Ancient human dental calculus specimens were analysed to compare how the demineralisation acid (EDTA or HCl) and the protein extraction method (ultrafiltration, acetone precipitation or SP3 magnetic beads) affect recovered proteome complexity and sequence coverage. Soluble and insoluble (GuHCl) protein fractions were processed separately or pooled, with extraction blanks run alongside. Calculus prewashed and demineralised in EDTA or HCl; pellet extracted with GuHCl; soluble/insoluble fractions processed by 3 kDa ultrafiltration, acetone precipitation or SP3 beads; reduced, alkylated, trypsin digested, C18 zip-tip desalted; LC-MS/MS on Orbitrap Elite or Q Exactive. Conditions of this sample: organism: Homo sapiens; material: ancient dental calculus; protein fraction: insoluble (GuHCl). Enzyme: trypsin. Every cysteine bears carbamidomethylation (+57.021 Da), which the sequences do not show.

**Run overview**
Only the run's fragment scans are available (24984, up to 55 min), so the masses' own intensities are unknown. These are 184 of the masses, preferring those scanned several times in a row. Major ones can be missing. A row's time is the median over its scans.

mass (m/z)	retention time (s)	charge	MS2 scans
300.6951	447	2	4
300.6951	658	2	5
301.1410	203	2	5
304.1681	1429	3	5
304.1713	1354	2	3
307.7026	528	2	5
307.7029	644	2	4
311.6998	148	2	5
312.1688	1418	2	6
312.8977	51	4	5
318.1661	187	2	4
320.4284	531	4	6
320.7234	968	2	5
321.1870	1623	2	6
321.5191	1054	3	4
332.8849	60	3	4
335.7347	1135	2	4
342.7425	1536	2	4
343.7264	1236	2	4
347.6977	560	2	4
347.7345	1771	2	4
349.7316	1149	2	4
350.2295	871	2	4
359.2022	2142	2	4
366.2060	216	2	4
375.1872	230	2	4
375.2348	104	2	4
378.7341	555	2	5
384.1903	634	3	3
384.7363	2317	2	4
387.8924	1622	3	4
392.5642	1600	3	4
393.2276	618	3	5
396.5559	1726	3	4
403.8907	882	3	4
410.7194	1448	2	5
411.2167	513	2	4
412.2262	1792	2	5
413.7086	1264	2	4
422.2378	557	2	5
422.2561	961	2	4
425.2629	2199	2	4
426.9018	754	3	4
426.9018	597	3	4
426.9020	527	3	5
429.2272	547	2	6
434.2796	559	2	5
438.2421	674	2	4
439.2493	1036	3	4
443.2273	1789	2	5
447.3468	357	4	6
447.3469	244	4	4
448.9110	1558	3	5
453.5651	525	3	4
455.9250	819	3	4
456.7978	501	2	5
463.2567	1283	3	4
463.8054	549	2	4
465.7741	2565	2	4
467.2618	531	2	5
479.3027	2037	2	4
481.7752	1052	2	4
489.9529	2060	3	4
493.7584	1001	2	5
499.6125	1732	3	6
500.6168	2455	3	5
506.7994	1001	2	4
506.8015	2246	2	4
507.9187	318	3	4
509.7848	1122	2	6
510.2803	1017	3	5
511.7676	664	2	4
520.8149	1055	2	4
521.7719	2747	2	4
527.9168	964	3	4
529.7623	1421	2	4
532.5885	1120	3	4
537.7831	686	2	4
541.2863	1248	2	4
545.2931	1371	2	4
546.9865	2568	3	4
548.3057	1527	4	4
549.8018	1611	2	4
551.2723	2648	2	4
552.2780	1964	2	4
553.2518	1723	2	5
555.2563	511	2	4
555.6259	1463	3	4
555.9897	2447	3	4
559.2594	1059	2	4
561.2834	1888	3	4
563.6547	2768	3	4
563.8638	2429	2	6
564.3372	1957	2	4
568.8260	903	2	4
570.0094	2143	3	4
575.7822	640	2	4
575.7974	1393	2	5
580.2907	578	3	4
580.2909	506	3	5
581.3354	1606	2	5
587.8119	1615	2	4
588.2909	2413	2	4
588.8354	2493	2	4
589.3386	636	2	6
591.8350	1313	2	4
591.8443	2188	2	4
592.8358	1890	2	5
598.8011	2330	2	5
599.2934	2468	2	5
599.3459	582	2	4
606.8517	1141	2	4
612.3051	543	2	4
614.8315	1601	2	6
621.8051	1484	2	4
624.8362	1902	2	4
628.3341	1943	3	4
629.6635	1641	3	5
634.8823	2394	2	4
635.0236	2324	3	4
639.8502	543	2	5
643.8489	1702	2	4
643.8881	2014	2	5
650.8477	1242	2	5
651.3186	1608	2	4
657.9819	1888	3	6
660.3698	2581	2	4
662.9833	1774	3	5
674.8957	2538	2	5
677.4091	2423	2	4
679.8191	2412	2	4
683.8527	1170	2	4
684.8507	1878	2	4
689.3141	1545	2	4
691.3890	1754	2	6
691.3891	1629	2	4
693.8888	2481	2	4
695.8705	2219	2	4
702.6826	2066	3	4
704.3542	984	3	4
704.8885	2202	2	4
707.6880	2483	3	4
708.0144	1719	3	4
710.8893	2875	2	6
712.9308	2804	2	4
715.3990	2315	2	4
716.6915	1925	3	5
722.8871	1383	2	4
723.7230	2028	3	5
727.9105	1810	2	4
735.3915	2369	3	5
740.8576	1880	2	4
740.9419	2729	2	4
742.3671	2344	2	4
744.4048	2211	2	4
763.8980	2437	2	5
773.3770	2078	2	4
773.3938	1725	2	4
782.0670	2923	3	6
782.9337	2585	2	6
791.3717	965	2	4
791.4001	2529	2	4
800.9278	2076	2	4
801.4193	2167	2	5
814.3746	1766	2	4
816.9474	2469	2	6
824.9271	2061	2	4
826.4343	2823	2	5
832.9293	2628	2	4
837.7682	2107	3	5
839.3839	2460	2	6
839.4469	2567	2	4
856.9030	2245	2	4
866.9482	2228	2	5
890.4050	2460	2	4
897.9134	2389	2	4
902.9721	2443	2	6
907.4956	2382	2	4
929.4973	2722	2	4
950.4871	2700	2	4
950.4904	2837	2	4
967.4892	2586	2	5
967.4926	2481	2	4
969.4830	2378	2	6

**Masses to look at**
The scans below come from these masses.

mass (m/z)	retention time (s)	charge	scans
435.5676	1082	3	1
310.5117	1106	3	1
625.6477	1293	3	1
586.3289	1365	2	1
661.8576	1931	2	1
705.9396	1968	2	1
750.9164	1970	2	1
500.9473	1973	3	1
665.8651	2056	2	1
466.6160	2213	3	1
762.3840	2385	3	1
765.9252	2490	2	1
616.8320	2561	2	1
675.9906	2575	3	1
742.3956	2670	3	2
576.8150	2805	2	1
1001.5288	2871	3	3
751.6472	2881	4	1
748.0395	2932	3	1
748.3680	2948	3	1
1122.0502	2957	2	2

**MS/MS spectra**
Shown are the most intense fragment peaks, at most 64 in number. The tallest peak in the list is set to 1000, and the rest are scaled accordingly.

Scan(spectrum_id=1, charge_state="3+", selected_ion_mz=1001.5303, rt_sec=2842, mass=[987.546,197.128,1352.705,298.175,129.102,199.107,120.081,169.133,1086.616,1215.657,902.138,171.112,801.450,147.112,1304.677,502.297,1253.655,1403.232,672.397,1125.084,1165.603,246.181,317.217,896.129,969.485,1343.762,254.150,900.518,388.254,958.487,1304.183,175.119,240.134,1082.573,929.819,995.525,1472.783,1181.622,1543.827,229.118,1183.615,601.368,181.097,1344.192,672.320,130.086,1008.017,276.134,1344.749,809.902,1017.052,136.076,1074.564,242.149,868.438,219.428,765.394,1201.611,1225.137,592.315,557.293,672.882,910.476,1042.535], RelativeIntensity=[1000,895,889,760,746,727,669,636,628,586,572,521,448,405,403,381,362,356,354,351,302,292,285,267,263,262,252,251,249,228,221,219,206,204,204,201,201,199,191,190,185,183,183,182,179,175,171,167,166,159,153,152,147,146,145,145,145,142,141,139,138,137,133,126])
Peaks accounted for: y1 147.112, y2 246.181, y3 317.217, y4 388.254, y5 502.297, y6 601.368, y7 672.397, y8 801.450, y9 900.518, y10 987.546, y11 1086.616, y12 1215.657, y13 1343.762, y14 1472.783, y15 1543.827, y19++ 1017.052, y20++ 1074.564, y21++ 1125.084, y22++ 1181.622, y23++ 1225.137, y24++ 1253.655, y25++ 1304.183, y26++ 1352.705, y26+++ 902.138, y27++ 1403.232, b2 197.128, b3 298.175, b10 969.485, b11 1082.573, b12 1183.615, b18++ 958.487, b19++ 1008.017, b22++ 1165.603, y1-H2O 129.102, y1-NH3 130.086, y26-NH3++ 1344.192, b20-H2O++ 1042.535, a2 169.133, precursor-NH3+++ 995.525, AV internal 171.112, PT-H2O internal 181.097, PT internal 199.107, DL internal 229.118, AAV internal 242.149, FQ internal 276.134, PTGSLT internal 557.293, immonium F 120.081, y25++ iso1 1304.677
Candidate: VPTPTGSLTDLTFQAEKEVSVEAVNAAVK selected as M+1, probability 98%

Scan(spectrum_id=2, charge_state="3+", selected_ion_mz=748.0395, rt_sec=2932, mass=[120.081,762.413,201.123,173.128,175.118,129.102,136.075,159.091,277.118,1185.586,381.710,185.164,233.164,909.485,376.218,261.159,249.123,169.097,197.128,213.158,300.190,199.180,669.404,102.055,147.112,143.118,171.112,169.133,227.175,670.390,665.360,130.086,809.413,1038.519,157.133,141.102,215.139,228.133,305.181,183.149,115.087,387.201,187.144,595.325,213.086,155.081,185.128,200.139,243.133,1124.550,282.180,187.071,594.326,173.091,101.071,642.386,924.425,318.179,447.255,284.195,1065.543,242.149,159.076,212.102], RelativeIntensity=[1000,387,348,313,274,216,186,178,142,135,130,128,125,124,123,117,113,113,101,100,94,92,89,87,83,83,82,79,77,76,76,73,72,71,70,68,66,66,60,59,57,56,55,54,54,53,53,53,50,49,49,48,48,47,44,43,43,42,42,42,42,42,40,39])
Peaks accounted for: y1 147.112, y3 305.181, y4 376.218, y5 447.255, y6 594.326, y7 665.360, y8 762.413, y8++ 381.710, y9 909.485, y10 1038.519, y11 1185.586, b2 201.123, b3 300.190, y1-H2O 129.102, y1-NH3 130.086, b3-H2O 282.180, a2 173.128, PA-CO internal 141.102, GP internal 155.081, GT internal 159.076, PA internal 169.097, FE-CO internal 249.123, FE internal 277.118, PAFA internal 387.201, immonium E 102.055, immonium F 120.081, immonium W 159.091
Candidate: TVVWNGPM(+15.99)GVFEFPAFAAGTK, probability 98%

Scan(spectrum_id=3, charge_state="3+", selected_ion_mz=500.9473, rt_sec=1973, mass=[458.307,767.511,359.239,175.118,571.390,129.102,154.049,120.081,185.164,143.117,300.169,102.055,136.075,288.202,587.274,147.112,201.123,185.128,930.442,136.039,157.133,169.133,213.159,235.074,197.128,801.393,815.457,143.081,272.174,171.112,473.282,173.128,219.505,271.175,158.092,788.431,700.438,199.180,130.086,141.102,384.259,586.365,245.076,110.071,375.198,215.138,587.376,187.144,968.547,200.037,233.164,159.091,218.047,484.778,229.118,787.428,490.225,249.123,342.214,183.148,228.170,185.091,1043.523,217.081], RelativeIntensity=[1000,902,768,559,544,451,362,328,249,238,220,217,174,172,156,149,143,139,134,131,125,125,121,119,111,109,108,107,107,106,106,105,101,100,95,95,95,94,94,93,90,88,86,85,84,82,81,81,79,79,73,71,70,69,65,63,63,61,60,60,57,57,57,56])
Peaks accounted for: y1 175.118, y2 288.202, y3 359.239, y4 458.307, y5 571.390, y6 700.438, y7 815.457, b2 228.170, b7 801.393, b8 930.442, b9 1043.523, y1-NH3 158.092, y2-NH3 271.175, y3-NH3 342.214, immonium E 102.055
Candidate: VKDLTEDELVALR, probability 98%

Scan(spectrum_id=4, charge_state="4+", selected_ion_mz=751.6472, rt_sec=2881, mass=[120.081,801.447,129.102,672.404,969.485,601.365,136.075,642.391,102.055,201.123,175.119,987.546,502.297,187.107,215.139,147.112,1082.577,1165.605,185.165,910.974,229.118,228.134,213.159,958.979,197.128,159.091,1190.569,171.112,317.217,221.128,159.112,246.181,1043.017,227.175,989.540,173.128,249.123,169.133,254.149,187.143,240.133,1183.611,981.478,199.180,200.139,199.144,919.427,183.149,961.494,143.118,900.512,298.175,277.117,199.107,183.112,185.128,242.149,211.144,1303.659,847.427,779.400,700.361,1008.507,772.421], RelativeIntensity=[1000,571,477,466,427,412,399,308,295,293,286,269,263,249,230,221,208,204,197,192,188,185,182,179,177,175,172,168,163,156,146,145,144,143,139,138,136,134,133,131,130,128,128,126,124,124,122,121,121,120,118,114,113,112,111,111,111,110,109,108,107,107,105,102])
Peaks accounted for: y1 147.112, y2 246.181, y3 317.217, y3++ 159.112, y5 502.297, y6 601.365, y7 672.404, y8 801.447, y9 900.512, y10 987.546, y15++ 772.421, b2 197.128, b3 298.175, b10 969.485, b11 1082.577, b12 1183.611, b18++ 958.979, b19++ 1008.507, y1-H2O 129.102, b12-H2O 1165.605, b20-H2O++ 1043.017, a2 169.133, AV-CO internal 143.118, AV internal 171.112, SL-CO internal 173.128, SL-H2O internal 183.112, VS internal 187.107, LT-CO internal 187.143, PT internal 199.107, SL internal 201.123, LT internal 215.139, TF-CO internal 221.128, DL internal 229.118, AAV internal 242.149, TF internal 249.123, FQ(+0.98) internal 277.117, immonium E 102.055, immonium F 120.081
Candidate: VPTPTGSLTDLTFQ(+0.98)AEKEVSVEAVNAAVK selected as M+1, probability 90%

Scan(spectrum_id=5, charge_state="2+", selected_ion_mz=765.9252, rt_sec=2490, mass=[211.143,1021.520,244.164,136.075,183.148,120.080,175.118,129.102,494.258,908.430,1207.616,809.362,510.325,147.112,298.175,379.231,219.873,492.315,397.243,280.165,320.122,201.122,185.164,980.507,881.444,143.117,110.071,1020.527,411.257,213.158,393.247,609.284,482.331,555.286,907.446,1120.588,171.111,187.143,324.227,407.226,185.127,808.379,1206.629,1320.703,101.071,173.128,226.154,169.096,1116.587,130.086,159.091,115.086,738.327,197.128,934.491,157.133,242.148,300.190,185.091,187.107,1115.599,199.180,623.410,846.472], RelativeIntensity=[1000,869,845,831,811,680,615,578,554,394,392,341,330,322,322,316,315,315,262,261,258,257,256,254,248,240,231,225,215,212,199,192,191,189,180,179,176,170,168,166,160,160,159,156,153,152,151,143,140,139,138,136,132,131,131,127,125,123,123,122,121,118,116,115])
Peaks accounted for: y1 147.112, y2 244.164, y3 407.226, y4 494.258, y5 609.284, y6 738.327, y7 809.362, y8 908.430, y9 1021.520, y10 1120.588, y11 1207.616, y12 1320.703, b2 211.143, b3 324.227, b4 411.257, b5 510.325, b6 623.410, y1-H2O 129.102, y1-NH3 130.086, y2-H2O 226.154, b4-H2O 393.247, b5-H2O 492.315, a2 183.148, a5 482.331, VA-CO internal 143.117, SV-H2O internal 169.096, VA internal 171.111, LS-CO internal 173.128, VI-CO internal 185.164, SV internal 187.107, LS internal 201.122, VI internal 213.158, PLS-H2O internal 280.165, PLS internal 298.175, LSV internal 300.190, PLSV internal 397.243, immonium Y 136.075
Candidate: LPLSVIVAEN(+0.98)SYPK, probability 99%

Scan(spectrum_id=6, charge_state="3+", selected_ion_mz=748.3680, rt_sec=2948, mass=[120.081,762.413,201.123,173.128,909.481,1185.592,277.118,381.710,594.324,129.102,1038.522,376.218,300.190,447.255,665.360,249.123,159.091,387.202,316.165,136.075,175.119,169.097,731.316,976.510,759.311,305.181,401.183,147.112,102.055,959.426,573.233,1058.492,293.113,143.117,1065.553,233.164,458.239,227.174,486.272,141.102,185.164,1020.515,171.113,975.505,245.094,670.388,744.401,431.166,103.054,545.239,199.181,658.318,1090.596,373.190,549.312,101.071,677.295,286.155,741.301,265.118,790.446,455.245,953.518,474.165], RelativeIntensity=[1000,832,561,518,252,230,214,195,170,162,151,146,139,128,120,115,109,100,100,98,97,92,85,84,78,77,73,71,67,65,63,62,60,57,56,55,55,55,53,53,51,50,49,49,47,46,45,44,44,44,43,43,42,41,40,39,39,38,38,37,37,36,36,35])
Against scan 2, this peptide measures about 0.99 Da heavier. The peaks in common include scan 2's y5, y6, y7, y8, y8++, y9, y10 and y11.
Peaks accounted for: y1 147.112, y3 305.181, y4 376.218, y5 447.255, y6 594.324, y7 665.360, y8 762.413, y8++ 381.710, y9 909.481, y9++ 455.245, y10 1038.522, y11 1185.592, b2 201.123, b3 300.190, b4 486.272, b6 658.318, b9 959.426, b10 1058.492, y1-H2O 129.102, y8-H2O 744.401, y10-H2O 1020.515, a2 173.128, PA-CO internal 141.102, PA internal 169.097, PM(+15.99) internal 245.094, FE-CO internal 249.123, FE internal 277.118, VW internal 286.155, FPA internal 316.165, PAFA internal 387.202, VWN(+0.98) internal 401.183, PAFAA internal 458.239, PM(+15.99)GVFE internal 677.295, immonium E 102.055, immonium F 120.081, immonium W 159.091
Candidate: TVVWN(+0.98)GPM(+15.99)GVFEFPAFAAGTK, probability 95%

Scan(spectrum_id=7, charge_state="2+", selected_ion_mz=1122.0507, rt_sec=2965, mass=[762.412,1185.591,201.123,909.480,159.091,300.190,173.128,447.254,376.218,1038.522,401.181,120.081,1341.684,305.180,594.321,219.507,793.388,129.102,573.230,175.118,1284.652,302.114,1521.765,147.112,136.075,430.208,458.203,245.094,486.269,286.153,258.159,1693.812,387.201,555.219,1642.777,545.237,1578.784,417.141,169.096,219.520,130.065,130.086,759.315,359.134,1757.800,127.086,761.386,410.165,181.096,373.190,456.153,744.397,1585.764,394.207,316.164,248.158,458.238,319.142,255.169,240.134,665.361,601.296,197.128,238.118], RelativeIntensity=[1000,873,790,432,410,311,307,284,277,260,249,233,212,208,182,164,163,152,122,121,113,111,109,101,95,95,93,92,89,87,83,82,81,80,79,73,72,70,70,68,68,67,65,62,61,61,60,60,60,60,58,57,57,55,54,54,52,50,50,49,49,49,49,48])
The same neutral mass as scan 6, at another charge and at about the same time. Shared peaks include that scan's y4, y5, y6, y7, y8, y9, y10 and y11.
Peaks accounted for: y1 147.112, y2 248.158, y3 305.180, y4 376.218, y5 447.254, y6 594.321, y7 665.361, y8 762.412, y9 909.480, y10 1038.522, y11 1185.591, y12 1284.652, y13 1341.684, y15 1585.764, y15++ 793.388, y16 1642.777, y17 1757.800, b2 201.123, b3 300.190, b4 486.269, b5 601.296, y1-H2O 129.102, y1-NH3 130.086, y8-H2O 744.397, y15-CH4SO 1521.765, y15-CH4SO++ 761.386, y16-CH4SO 1578.784, y17-CH4SO 1693.812, a2 173.128, PA internal 169.096, PM(+15.99) internal 245.094, VW-CO internal 258.159, VW internal 286.153, WN(+0.98) internal 302.114, FPA internal 316.164, WN(+0.98)G internal 359.134, PAFA internal 387.201, VWN(+0.98) internal 401.181, N(+0.98)GPM(+15.99) internal 417.141, VWN(+0.98)G internal 458.203, PAFAA internal 458.238, immonium F 120.081, immonium W 159.091
Candidate: TVVWN(+0.98)GPM(+15.99)GVFEFPAFAAGTK, probability 98%

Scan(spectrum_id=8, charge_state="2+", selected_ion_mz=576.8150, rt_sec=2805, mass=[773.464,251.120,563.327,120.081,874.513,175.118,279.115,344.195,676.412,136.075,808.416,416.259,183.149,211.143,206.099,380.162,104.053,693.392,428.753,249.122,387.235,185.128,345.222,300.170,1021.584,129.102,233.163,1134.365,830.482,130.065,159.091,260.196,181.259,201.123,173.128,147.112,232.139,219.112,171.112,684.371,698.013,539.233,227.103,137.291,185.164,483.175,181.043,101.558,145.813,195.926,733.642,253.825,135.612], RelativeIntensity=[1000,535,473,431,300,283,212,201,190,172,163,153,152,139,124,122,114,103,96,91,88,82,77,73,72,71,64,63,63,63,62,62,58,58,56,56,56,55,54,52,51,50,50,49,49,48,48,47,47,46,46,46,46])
Peaks accounted for: y1 175.118, y2 232.139, y3 345.222, y4 416.259, y5 563.327, y6 676.412, y7 773.464, y7++ 387.235, y8 874.513, y9 1021.584, b2 279.115, b3 380.162, y8-H2O++ 428.753, a2 251.120, LG internal 171.112, PL-CO internal 183.149, AL internal 185.128, PL internal 211.143, FA internal 219.112, FT internal 249.122, immonium M 104.053, immonium F 120.081
Candidate: MFTPLFALGR, probability 99%

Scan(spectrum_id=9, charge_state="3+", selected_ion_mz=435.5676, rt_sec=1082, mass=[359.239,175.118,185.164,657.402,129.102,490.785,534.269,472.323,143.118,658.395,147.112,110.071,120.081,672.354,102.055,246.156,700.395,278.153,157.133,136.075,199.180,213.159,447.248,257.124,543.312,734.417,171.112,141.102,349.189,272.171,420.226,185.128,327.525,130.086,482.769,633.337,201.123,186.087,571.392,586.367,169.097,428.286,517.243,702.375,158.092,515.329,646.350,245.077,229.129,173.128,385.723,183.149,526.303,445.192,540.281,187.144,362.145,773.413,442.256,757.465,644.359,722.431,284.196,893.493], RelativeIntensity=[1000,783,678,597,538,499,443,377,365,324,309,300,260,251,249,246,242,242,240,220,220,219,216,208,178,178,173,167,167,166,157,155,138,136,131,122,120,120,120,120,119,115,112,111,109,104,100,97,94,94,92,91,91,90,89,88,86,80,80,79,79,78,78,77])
Peaks accounted for: y1 147.112, y2 278.153, y3 349.189, y4 420.226, y5 534.269, y6 633.337, b4 428.286, b5 543.312, b6 672.354, y1-H2O 129.102, y1-NH3 130.086, y5-NH3 517.243, a6 644.359, immonium E 102.055
Candidate: KVTVDEVNAAMK, probability 99%

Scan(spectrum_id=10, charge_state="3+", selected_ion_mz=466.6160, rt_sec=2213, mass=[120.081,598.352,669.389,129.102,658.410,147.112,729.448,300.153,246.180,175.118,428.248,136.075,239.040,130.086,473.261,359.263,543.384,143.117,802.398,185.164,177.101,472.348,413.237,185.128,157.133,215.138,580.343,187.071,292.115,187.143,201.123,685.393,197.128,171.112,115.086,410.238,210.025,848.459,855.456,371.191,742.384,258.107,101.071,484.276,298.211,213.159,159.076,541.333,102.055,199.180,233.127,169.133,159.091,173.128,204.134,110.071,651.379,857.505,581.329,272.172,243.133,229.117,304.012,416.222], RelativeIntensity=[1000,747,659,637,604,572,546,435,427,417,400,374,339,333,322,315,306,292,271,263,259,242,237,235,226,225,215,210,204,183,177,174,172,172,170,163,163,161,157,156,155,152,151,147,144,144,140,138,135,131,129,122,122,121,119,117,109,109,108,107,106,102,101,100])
Peaks accounted for: y1 147.112, y2 246.180, y3 359.263, y4 472.348, y5 543.384, y6 658.410, y7 729.448, y9 857.505, b4 428.248, b5 541.333, b6 598.352, b7 669.389, b9 855.456, y1-H2O 129.102, y1-NH3 130.086, b4-H2O 410.238, b6-H2O 580.343, b6-NH3 581.329, b7-H2O 651.379, AAN(+0.98) internal 258.107, ALL internal 298.211, GIE internal 300.153, ELGA internal 371.191, GIEL internal 413.237, immonium E 102.055
Candidate: KGIELGAAN(+0.98)ALLVK, probability 99%

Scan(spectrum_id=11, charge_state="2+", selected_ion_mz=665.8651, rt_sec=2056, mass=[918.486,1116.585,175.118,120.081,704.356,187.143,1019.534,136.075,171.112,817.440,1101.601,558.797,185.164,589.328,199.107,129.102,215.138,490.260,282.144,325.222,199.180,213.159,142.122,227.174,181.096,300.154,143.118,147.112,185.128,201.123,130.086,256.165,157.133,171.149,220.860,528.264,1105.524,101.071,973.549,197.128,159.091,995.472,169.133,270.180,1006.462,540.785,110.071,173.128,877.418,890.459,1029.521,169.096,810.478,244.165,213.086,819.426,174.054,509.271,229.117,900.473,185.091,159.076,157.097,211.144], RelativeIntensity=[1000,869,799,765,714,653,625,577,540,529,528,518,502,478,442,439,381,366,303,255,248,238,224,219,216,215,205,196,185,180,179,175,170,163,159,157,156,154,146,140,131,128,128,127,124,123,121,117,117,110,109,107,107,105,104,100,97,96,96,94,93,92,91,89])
Peaks accounted for: y1 175.118, y4 490.260, y5 589.328, y6 704.356, y7 817.440, y8 918.486, y9 1019.534, y10 1116.585, y10++ 558.797, b2 215.138, y8-H2O 900.473, b2-H2O 197.128, a2 187.143, TP-CO internal 171.112, SL-CO internal 173.128, TP-H2O internal 181.096, TP internal 199.107, SL internal 201.123, LD internal 229.117, TPT-H2O internal 282.144, TPT internal 300.154, PTTLD internal 528.264
Candidate: ITPTTLDVSLDR, probability 99%

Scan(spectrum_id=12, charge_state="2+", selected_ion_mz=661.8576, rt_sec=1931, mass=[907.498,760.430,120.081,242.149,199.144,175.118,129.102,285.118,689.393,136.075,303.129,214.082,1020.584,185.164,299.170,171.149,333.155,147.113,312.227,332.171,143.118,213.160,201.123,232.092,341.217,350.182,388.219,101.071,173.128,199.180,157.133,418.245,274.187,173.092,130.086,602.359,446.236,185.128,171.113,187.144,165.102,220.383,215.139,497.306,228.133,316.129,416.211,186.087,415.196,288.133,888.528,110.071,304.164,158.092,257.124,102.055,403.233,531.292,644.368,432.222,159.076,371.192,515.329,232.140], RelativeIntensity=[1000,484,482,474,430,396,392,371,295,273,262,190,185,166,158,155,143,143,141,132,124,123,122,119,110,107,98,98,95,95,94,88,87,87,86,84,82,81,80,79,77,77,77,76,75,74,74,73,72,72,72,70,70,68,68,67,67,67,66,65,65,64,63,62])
Peaks accounted for: y1 175.118, y2 274.187, y5 515.329, y6 602.359, y7 689.393, y8 760.430, y9 907.498, y10 1020.584, b3 232.092, b4 303.129, b5 416.211, y1-NH3 158.092, b3-H2O 214.082, b4-H2O 285.118, a5 388.219, GI-CO internal 143.118, AI-CO internal 157.133, SA internal 159.076, GI internal 171.113, AI internal 185.128, IV-CO internal 185.164, IV internal 213.160, AGI internal 242.149, AGIV internal 341.217, AIFA internal 403.233, immonium F 120.081
Candidate: SGSAIFASSAGIVR, probability 99%

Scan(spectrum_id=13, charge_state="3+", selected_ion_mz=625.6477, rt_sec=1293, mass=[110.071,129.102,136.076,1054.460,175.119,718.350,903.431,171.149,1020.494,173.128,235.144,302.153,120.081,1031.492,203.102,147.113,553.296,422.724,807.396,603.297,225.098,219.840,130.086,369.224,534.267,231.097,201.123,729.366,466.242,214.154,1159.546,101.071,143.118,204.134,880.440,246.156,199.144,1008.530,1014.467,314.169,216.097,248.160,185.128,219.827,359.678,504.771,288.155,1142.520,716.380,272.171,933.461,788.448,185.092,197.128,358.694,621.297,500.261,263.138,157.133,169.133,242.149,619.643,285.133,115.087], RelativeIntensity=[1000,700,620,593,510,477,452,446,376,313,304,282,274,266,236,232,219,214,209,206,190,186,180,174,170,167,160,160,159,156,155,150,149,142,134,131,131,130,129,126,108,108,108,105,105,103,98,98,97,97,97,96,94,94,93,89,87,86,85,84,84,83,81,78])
Peaks accounted for: y1 175.119, y4 534.267, y5 621.297, y6 718.350, y6++ 359.678, y9 903.431, y10 1031.492, y11 1159.546, b2 225.098, b5 466.242, b6 603.297, b6++ 302.153, b7 716.380, b7++ 358.694, b8++ 422.724, y10-NH3 1014.467, y11-NH3 1142.520, precursor-H2O+++ 619.643, ALG internal 242.149, immonium Q 101.071, immonium H 110.071, immonium F 120.081
Candidate: HSALGHLQQGGAPSPFDR, probability 99%

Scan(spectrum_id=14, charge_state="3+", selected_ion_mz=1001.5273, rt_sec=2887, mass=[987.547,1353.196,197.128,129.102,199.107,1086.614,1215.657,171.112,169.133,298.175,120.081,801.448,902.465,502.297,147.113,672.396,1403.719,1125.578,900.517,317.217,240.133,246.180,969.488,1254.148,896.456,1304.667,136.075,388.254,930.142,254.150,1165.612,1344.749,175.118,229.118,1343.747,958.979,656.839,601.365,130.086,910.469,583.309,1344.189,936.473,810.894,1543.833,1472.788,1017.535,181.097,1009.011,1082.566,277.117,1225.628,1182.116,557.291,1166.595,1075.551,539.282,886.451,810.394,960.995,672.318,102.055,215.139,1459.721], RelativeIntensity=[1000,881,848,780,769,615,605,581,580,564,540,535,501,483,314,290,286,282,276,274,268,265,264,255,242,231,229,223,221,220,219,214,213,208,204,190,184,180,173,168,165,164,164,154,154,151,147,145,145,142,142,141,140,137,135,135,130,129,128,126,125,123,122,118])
Peaks accounted for: y1 147.113, y2 246.180, y3 317.217, y4 388.254, y5 502.297, y6 601.365, y7 672.396, y8 801.448, y9 900.517, y10 987.547, y11 1086.614, y12 1215.657, y13 1343.747, y14 1472.788, y15 1543.833, y17++ 910.469, y18++ 960.995, y19++ 1017.535, y21++ 1125.578, y22++ 1182.116, y23++ 1225.628, y24++ 1254.148, y25++ 1304.667, y26++ 1353.196, y26+++ 902.465, y27++ 1403.719, b2 197.128, b3 298.175, b10 969.488, b11 1082.566, b14 1459.721, b18++ 958.979, y1-H2O 129.102, y1-NH3 130.086, y26-H2O++ 1344.189, b12-H2O 1165.612, a2 169.133, AV internal 171.112, PT-H2O internal 181.097, PT internal 199.107, LT internal 215.139, DL internal 229.118, FQ(+0.98) internal 277.117, PTGSLT internal 557.291, immonium E 102.055, immonium F 120.081, y13 iso1 1344.749
Candidate: VPTPTGSLTDLTFQ(+0.98)AEKEVSVEAVNAAVK, probability 95%

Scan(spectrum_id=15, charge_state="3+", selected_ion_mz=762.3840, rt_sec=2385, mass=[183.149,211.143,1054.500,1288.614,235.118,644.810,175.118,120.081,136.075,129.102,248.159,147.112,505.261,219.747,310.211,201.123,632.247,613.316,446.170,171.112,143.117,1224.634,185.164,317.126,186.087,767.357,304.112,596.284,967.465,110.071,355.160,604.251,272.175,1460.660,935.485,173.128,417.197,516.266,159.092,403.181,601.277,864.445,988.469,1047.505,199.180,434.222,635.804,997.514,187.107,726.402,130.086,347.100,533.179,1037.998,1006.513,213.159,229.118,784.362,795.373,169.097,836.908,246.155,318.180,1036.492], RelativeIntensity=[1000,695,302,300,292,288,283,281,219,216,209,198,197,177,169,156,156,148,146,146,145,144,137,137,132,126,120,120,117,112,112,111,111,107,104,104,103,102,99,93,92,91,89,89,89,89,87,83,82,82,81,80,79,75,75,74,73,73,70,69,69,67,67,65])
Peaks accounted for: y1 147.112, y2 248.159, y4 434.222, y5 505.261, y7 767.357, y9 967.465, y10 1054.500, y11++ 596.284, y12 1288.614, y12++ 644.810, y14 1460.660, y16++ 836.908, y19++ 988.469, y20++ 1037.998, b2 211.143, b3 310.211, b6 613.316, b7 726.402, b10 997.514, y1-H2O 129.102, y1-NH3 130.086, y4-NH3 417.197, y10-H2O 1036.492, y12-H2O++ 635.804, a2 183.149, VS-H2O internal 169.097, SI-CO internal 173.128, IV-CO internal 185.164, VS internal 187.107, SI internal 201.123, IV internal 213.159, DI internal 229.118, PH internal 235.118, STD internal 304.112, VSTD internal 403.181, immonium H 110.071, immonium F 120.081
Candidate: PIVSTDIVGDPHSSIFDAGETK, probability 99%

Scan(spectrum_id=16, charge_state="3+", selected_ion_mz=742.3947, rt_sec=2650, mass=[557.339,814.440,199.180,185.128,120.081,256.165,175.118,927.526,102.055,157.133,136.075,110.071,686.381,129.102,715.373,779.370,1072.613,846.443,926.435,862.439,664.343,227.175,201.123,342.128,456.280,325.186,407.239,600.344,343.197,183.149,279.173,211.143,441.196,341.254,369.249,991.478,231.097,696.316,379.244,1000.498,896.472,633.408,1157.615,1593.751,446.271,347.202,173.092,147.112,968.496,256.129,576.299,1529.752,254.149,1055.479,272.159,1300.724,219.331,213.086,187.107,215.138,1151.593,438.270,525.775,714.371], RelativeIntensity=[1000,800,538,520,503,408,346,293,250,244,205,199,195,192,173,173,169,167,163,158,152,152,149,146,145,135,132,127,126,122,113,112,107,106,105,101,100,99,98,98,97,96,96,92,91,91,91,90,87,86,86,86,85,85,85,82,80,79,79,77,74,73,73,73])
Peaks accounted for: y1 175.118, y3 347.202, y5 557.339, y5++ 279.173, y6 686.381, y8 814.440, y9 927.526, y11 1157.615, b2 185.128, b3 256.165, b4 369.249, b5 456.280, b9 896.472, b5-H2O 438.270, b12-H2O 1151.593, a2 157.133, a4 341.254, TA internal 173.092, PI-CO internal 183.149, LS internal 201.123, PI internal 211.143, TE-H2O internal 213.086, IT internal 215.138, TE internal 231.097, ALS-H2O internal 254.149, ALS internal 272.159, PED internal 342.128, AALS internal 343.197, PEDV internal 441.196, immonium E 102.055
Candidate: LAALSPEDVTATELAGEPITAR, probability 99%

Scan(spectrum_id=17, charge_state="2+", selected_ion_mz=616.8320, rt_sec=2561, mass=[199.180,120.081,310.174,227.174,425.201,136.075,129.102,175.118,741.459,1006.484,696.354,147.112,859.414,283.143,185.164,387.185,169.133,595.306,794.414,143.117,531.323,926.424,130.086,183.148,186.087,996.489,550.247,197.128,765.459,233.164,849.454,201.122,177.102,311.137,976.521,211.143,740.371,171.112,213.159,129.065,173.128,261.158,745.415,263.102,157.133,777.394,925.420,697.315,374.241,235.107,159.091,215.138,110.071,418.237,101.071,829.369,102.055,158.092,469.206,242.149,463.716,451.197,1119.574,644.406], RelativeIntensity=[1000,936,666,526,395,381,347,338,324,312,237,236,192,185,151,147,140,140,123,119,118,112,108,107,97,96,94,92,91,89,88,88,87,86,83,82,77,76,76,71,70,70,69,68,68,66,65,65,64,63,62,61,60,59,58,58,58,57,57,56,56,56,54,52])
Peaks accounted for: y1 147.112, y2 310.174, y3 425.201, y5 595.306, y6 696.354, y7 859.414, y8 1006.484, y9 1119.574, b2 227.174, b3 374.241, y1-H2O 129.102, y1-NH3 130.086, a2 199.180, GI-CO internal 143.117, GI internal 171.112, LF-CO internal 233.164, LF internal 261.158, FY-CO internal 283.143, FY internal 311.137, TGIN(+0.98) internal 387.185, FYTG internal 469.206, immonium F 120.081, immonium Y 136.075
Candidate: ILFYTGIN(+0.98)YK, probability 99%

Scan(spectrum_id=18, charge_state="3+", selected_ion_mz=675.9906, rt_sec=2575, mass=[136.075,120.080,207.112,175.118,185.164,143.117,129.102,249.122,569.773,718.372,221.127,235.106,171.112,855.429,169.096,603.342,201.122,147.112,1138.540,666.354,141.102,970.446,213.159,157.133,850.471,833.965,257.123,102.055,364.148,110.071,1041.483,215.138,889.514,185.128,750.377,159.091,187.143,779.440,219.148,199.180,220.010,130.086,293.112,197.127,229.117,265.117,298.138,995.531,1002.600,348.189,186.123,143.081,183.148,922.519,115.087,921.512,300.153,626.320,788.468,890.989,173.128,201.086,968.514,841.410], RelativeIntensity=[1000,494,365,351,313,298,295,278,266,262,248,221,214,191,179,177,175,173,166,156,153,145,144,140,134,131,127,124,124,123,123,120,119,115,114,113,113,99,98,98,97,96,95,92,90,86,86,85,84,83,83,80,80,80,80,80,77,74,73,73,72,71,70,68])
Peaks accounted for: none made
Candidate: unidentified

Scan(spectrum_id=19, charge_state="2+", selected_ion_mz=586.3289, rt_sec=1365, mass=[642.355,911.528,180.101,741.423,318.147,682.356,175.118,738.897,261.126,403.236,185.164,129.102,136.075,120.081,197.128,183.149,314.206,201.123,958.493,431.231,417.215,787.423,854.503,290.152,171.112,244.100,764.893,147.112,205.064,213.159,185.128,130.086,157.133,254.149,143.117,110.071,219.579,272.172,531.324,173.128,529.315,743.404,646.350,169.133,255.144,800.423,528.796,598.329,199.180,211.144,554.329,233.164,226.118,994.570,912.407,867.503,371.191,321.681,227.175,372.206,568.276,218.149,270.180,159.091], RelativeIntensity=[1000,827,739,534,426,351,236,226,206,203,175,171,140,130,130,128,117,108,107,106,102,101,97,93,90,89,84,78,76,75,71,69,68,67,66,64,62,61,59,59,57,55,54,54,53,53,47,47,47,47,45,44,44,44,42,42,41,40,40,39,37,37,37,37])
Peaks accounted for: y1 175.118, y2 272.172, y6 642.355, y6++ 321.681, y7 741.423, y8 854.503, y9 911.528, b2 261.126, b3 318.147, b4 431.231, y2-NH3 255.144, y10-CH4SO 994.570, b2-CH4SO 197.128, b3-CH4SO 254.149, a3 290.152, a4 403.236, precursor-CH4SO++ 554.329, GI-CO internal 143.117, GI internal 171.112, IV-CO internal 185.164, M(+15.99)G internal 205.064, IV internal 213.159, GIV internal 270.180, PATT internal 371.191, M(+15.99)GIV internal 417.215
Candidate: IM(+15.99)GIVPATTPR, probability 99%

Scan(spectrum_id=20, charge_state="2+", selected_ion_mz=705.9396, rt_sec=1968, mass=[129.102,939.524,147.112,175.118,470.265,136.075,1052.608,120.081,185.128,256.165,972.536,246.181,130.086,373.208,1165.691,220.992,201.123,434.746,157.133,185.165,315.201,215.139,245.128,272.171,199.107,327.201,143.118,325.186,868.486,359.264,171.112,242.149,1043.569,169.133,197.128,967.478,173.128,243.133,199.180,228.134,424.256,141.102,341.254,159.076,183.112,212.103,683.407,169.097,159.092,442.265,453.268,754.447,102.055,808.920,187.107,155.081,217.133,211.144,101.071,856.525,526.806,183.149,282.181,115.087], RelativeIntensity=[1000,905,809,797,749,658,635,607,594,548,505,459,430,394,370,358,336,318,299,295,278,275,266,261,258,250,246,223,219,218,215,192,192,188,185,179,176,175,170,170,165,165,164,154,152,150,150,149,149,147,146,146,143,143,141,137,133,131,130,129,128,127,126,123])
Relative to scan 10, this peptide measures about 13.04 Da heavier. Recurring here: that scan's y1, y2 and y3. Moved by the same mass: scan 10's b9 to 868.486.
Peaks accounted for: y1 147.112, y2 246.181, y3 359.264, y9 856.525, b4 442.265, b7 683.407, b8 754.447, b9 868.486, b9++ 434.746, b10 939.524, b10++ 470.265, b11 1052.608, b11++ 526.806, b12 1165.691, y1-H2O 129.102, y1-NH3 130.086, y3-H2O 341.254, b2-NH3 183.112, b4-H2O 424.256, LGA internal 242.149, immonium E 102.055
Candidate: K(+14.02)GIELGAANALLVK, probability 60%; alternatively KGIE(+14.02)LGAANALLVK, probability 30%
The site of the modification is ambiguous.

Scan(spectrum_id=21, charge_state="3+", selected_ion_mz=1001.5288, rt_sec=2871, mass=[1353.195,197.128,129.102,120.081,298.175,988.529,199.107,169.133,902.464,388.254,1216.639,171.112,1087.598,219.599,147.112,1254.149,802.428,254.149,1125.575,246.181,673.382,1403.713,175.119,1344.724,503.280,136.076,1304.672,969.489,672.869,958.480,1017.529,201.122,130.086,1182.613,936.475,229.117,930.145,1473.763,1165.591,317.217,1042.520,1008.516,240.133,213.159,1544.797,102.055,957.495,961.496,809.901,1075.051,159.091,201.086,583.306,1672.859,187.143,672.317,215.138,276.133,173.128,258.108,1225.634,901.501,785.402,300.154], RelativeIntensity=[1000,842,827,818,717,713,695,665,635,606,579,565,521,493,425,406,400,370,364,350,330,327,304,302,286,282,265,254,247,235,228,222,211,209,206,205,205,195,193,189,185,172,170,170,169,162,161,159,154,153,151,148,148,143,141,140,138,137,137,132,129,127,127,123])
Same precursor as scan 14 and at about the same time. A modification may sit on another residue here, which would move the fragments between the two sites. Recurring here: that scan's y19++, y21++, y23++, y24++, y25++, y26++, y26+++ and y27++.
Peaks accounted for: y1 147.112, y2 246.181, y3 317.217, y4 388.254, y5 503.280, y7 673.382, y8 802.428, y9 901.501, y10 988.529, y11 1087.598, y12 1216.639, y13 1344.724, y13++ 672.869, y14 1473.763, y15 1544.797, y16 1672.859, y19++ 1017.529, y20++ 1075.051, y21++ 1125.575, y23++ 1225.634, y24++ 1254.149, y25++ 1304.672, y26++ 1353.195, y26+++ 902.464, y27++ 1403.713, b2 197.128, b3 298.175, b10 969.489, b18++ 958.480, b22++ 1165.591, y1-H2O 129.102, y1-NH3 130.086, y8-NH3 785.402, b20-H2O++ 1042.520, a2 169.133, AV internal 171.112, SL-CO internal 173.128, LT-CO internal 187.143, PT internal 199.107, AE internal 201.086, SL internal 201.122, LT internal 215.138, DL internal 229.117, N(+0.98)AA internal 258.108, FQ internal 276.133, TPT internal 300.154, immonium E 102.055, immonium F 120.081
Candidate: VPTPTGSLTDLTFQAEKEVSVEAVN(+0.98)AAVK, probability 99%

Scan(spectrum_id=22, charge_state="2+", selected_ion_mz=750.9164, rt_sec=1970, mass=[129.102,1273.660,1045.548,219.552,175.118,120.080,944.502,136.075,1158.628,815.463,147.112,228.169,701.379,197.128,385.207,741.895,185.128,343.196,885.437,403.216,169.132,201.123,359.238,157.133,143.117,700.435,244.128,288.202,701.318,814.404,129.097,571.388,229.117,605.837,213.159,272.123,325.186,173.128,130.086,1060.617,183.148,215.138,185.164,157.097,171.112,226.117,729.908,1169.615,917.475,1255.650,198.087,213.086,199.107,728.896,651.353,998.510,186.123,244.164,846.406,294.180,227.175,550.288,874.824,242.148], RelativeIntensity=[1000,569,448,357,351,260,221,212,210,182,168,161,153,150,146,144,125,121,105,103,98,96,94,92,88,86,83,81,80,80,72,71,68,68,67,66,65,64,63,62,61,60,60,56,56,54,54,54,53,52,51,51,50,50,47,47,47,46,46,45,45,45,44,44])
The same neutral mass as scan 3, in a different charge state and at about the same time. Recurring here: that scan's b2, y1, y2, y3, y5, y6 and y7.
Peaks accounted for: y1 175.118, y2 288.202, y3 359.238, y5 571.388, y6 700.435, y7 815.463, y8 944.502, y9 1045.548, y10 1158.628, y11 1273.660, y12++ 701.379, b2 228.169, b3 343.196, y11-H2O 1255.650, b3-H2O 325.186
Candidate: VKDLTEDELVALR, probability 99%

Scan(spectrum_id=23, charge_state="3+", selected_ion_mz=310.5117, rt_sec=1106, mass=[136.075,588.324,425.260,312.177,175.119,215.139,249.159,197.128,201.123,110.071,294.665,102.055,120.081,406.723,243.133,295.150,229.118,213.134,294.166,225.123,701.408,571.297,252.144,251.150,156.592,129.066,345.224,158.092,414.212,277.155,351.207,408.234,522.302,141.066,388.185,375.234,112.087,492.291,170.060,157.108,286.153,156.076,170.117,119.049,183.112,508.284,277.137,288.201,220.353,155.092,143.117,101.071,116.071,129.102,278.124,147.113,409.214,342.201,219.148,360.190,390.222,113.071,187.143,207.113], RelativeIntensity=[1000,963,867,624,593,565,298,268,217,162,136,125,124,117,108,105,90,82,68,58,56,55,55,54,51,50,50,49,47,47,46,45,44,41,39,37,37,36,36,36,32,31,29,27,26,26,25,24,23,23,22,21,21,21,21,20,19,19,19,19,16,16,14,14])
Peaks accounted for: y1 175.119, y2 312.177, y2++ 156.592, y3 425.260, y3++ 213.134, y4 588.324, y4++ 294.665, y5 701.408, y5++ 351.207, b2 229.118, b3 342.201, y1-H2O 157.108, y1-NH3 158.092, y2-H2O 294.166, y2-NH3 295.150, y3-NH3 408.234, y4-NH3 571.297, y4-NH3++ 286.153, y6-H2O++ 406.723, a2 201.123, EL-CO internal 215.139, EL-H2O internal 225.123, EL internal 243.133, LY-CO internal 249.159, LH internal 251.150, LY internal 277.155, YLH internal 414.212, immonium E 102.055, immonium H 110.071, immonium R-NH3 112.087, immonium Y 136.075
Candidate: VELYLHR, probability 98%

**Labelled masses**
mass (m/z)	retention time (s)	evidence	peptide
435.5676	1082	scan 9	KVTVDEVNAAMK
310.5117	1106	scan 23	VELYLHR
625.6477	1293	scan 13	HSALGHLQQGGAPSPFDR
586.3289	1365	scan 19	IM(+15.99)GIVPATTPR
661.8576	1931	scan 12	SGSAIFASSAGIVR
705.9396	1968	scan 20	K(+14.02)GIELGAANALLVK (site uncertain)
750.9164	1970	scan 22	VKDLTEDELVALR
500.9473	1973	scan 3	VKDLTEDELVALR
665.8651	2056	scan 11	ITPTTLDVSLDR
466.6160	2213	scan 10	KGIELGAAN(+0.98)ALLVK
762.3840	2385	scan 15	PIVSTDIVGDPHSSIFDAGETK
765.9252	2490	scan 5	LPLSVIVAEN(+0.98)SYPK
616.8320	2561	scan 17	ILFYTGIN(+0.98)YK
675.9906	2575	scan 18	no label
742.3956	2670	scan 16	LAALSPEDVTATELAGEPITAR
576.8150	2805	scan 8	MFTPLFALGR
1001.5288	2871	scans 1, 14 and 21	VPTPTGSLTDLTFQAEKEVSVEAVN(+0.98)AAVK
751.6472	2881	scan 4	VPTPTGSLTDLTFQ(+0.98)AEKEVSVEAVNAAVK selected as M+1
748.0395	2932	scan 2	TVVWNGPM(+15.99)GVFEFPAFAAGTK
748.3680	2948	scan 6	TVVWN(+0.98)GPM(+15.99)GVFEFPAFAAGTK
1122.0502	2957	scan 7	TVVWN(+0.98)GPM(+15.99)GVFEFPAFAAGTK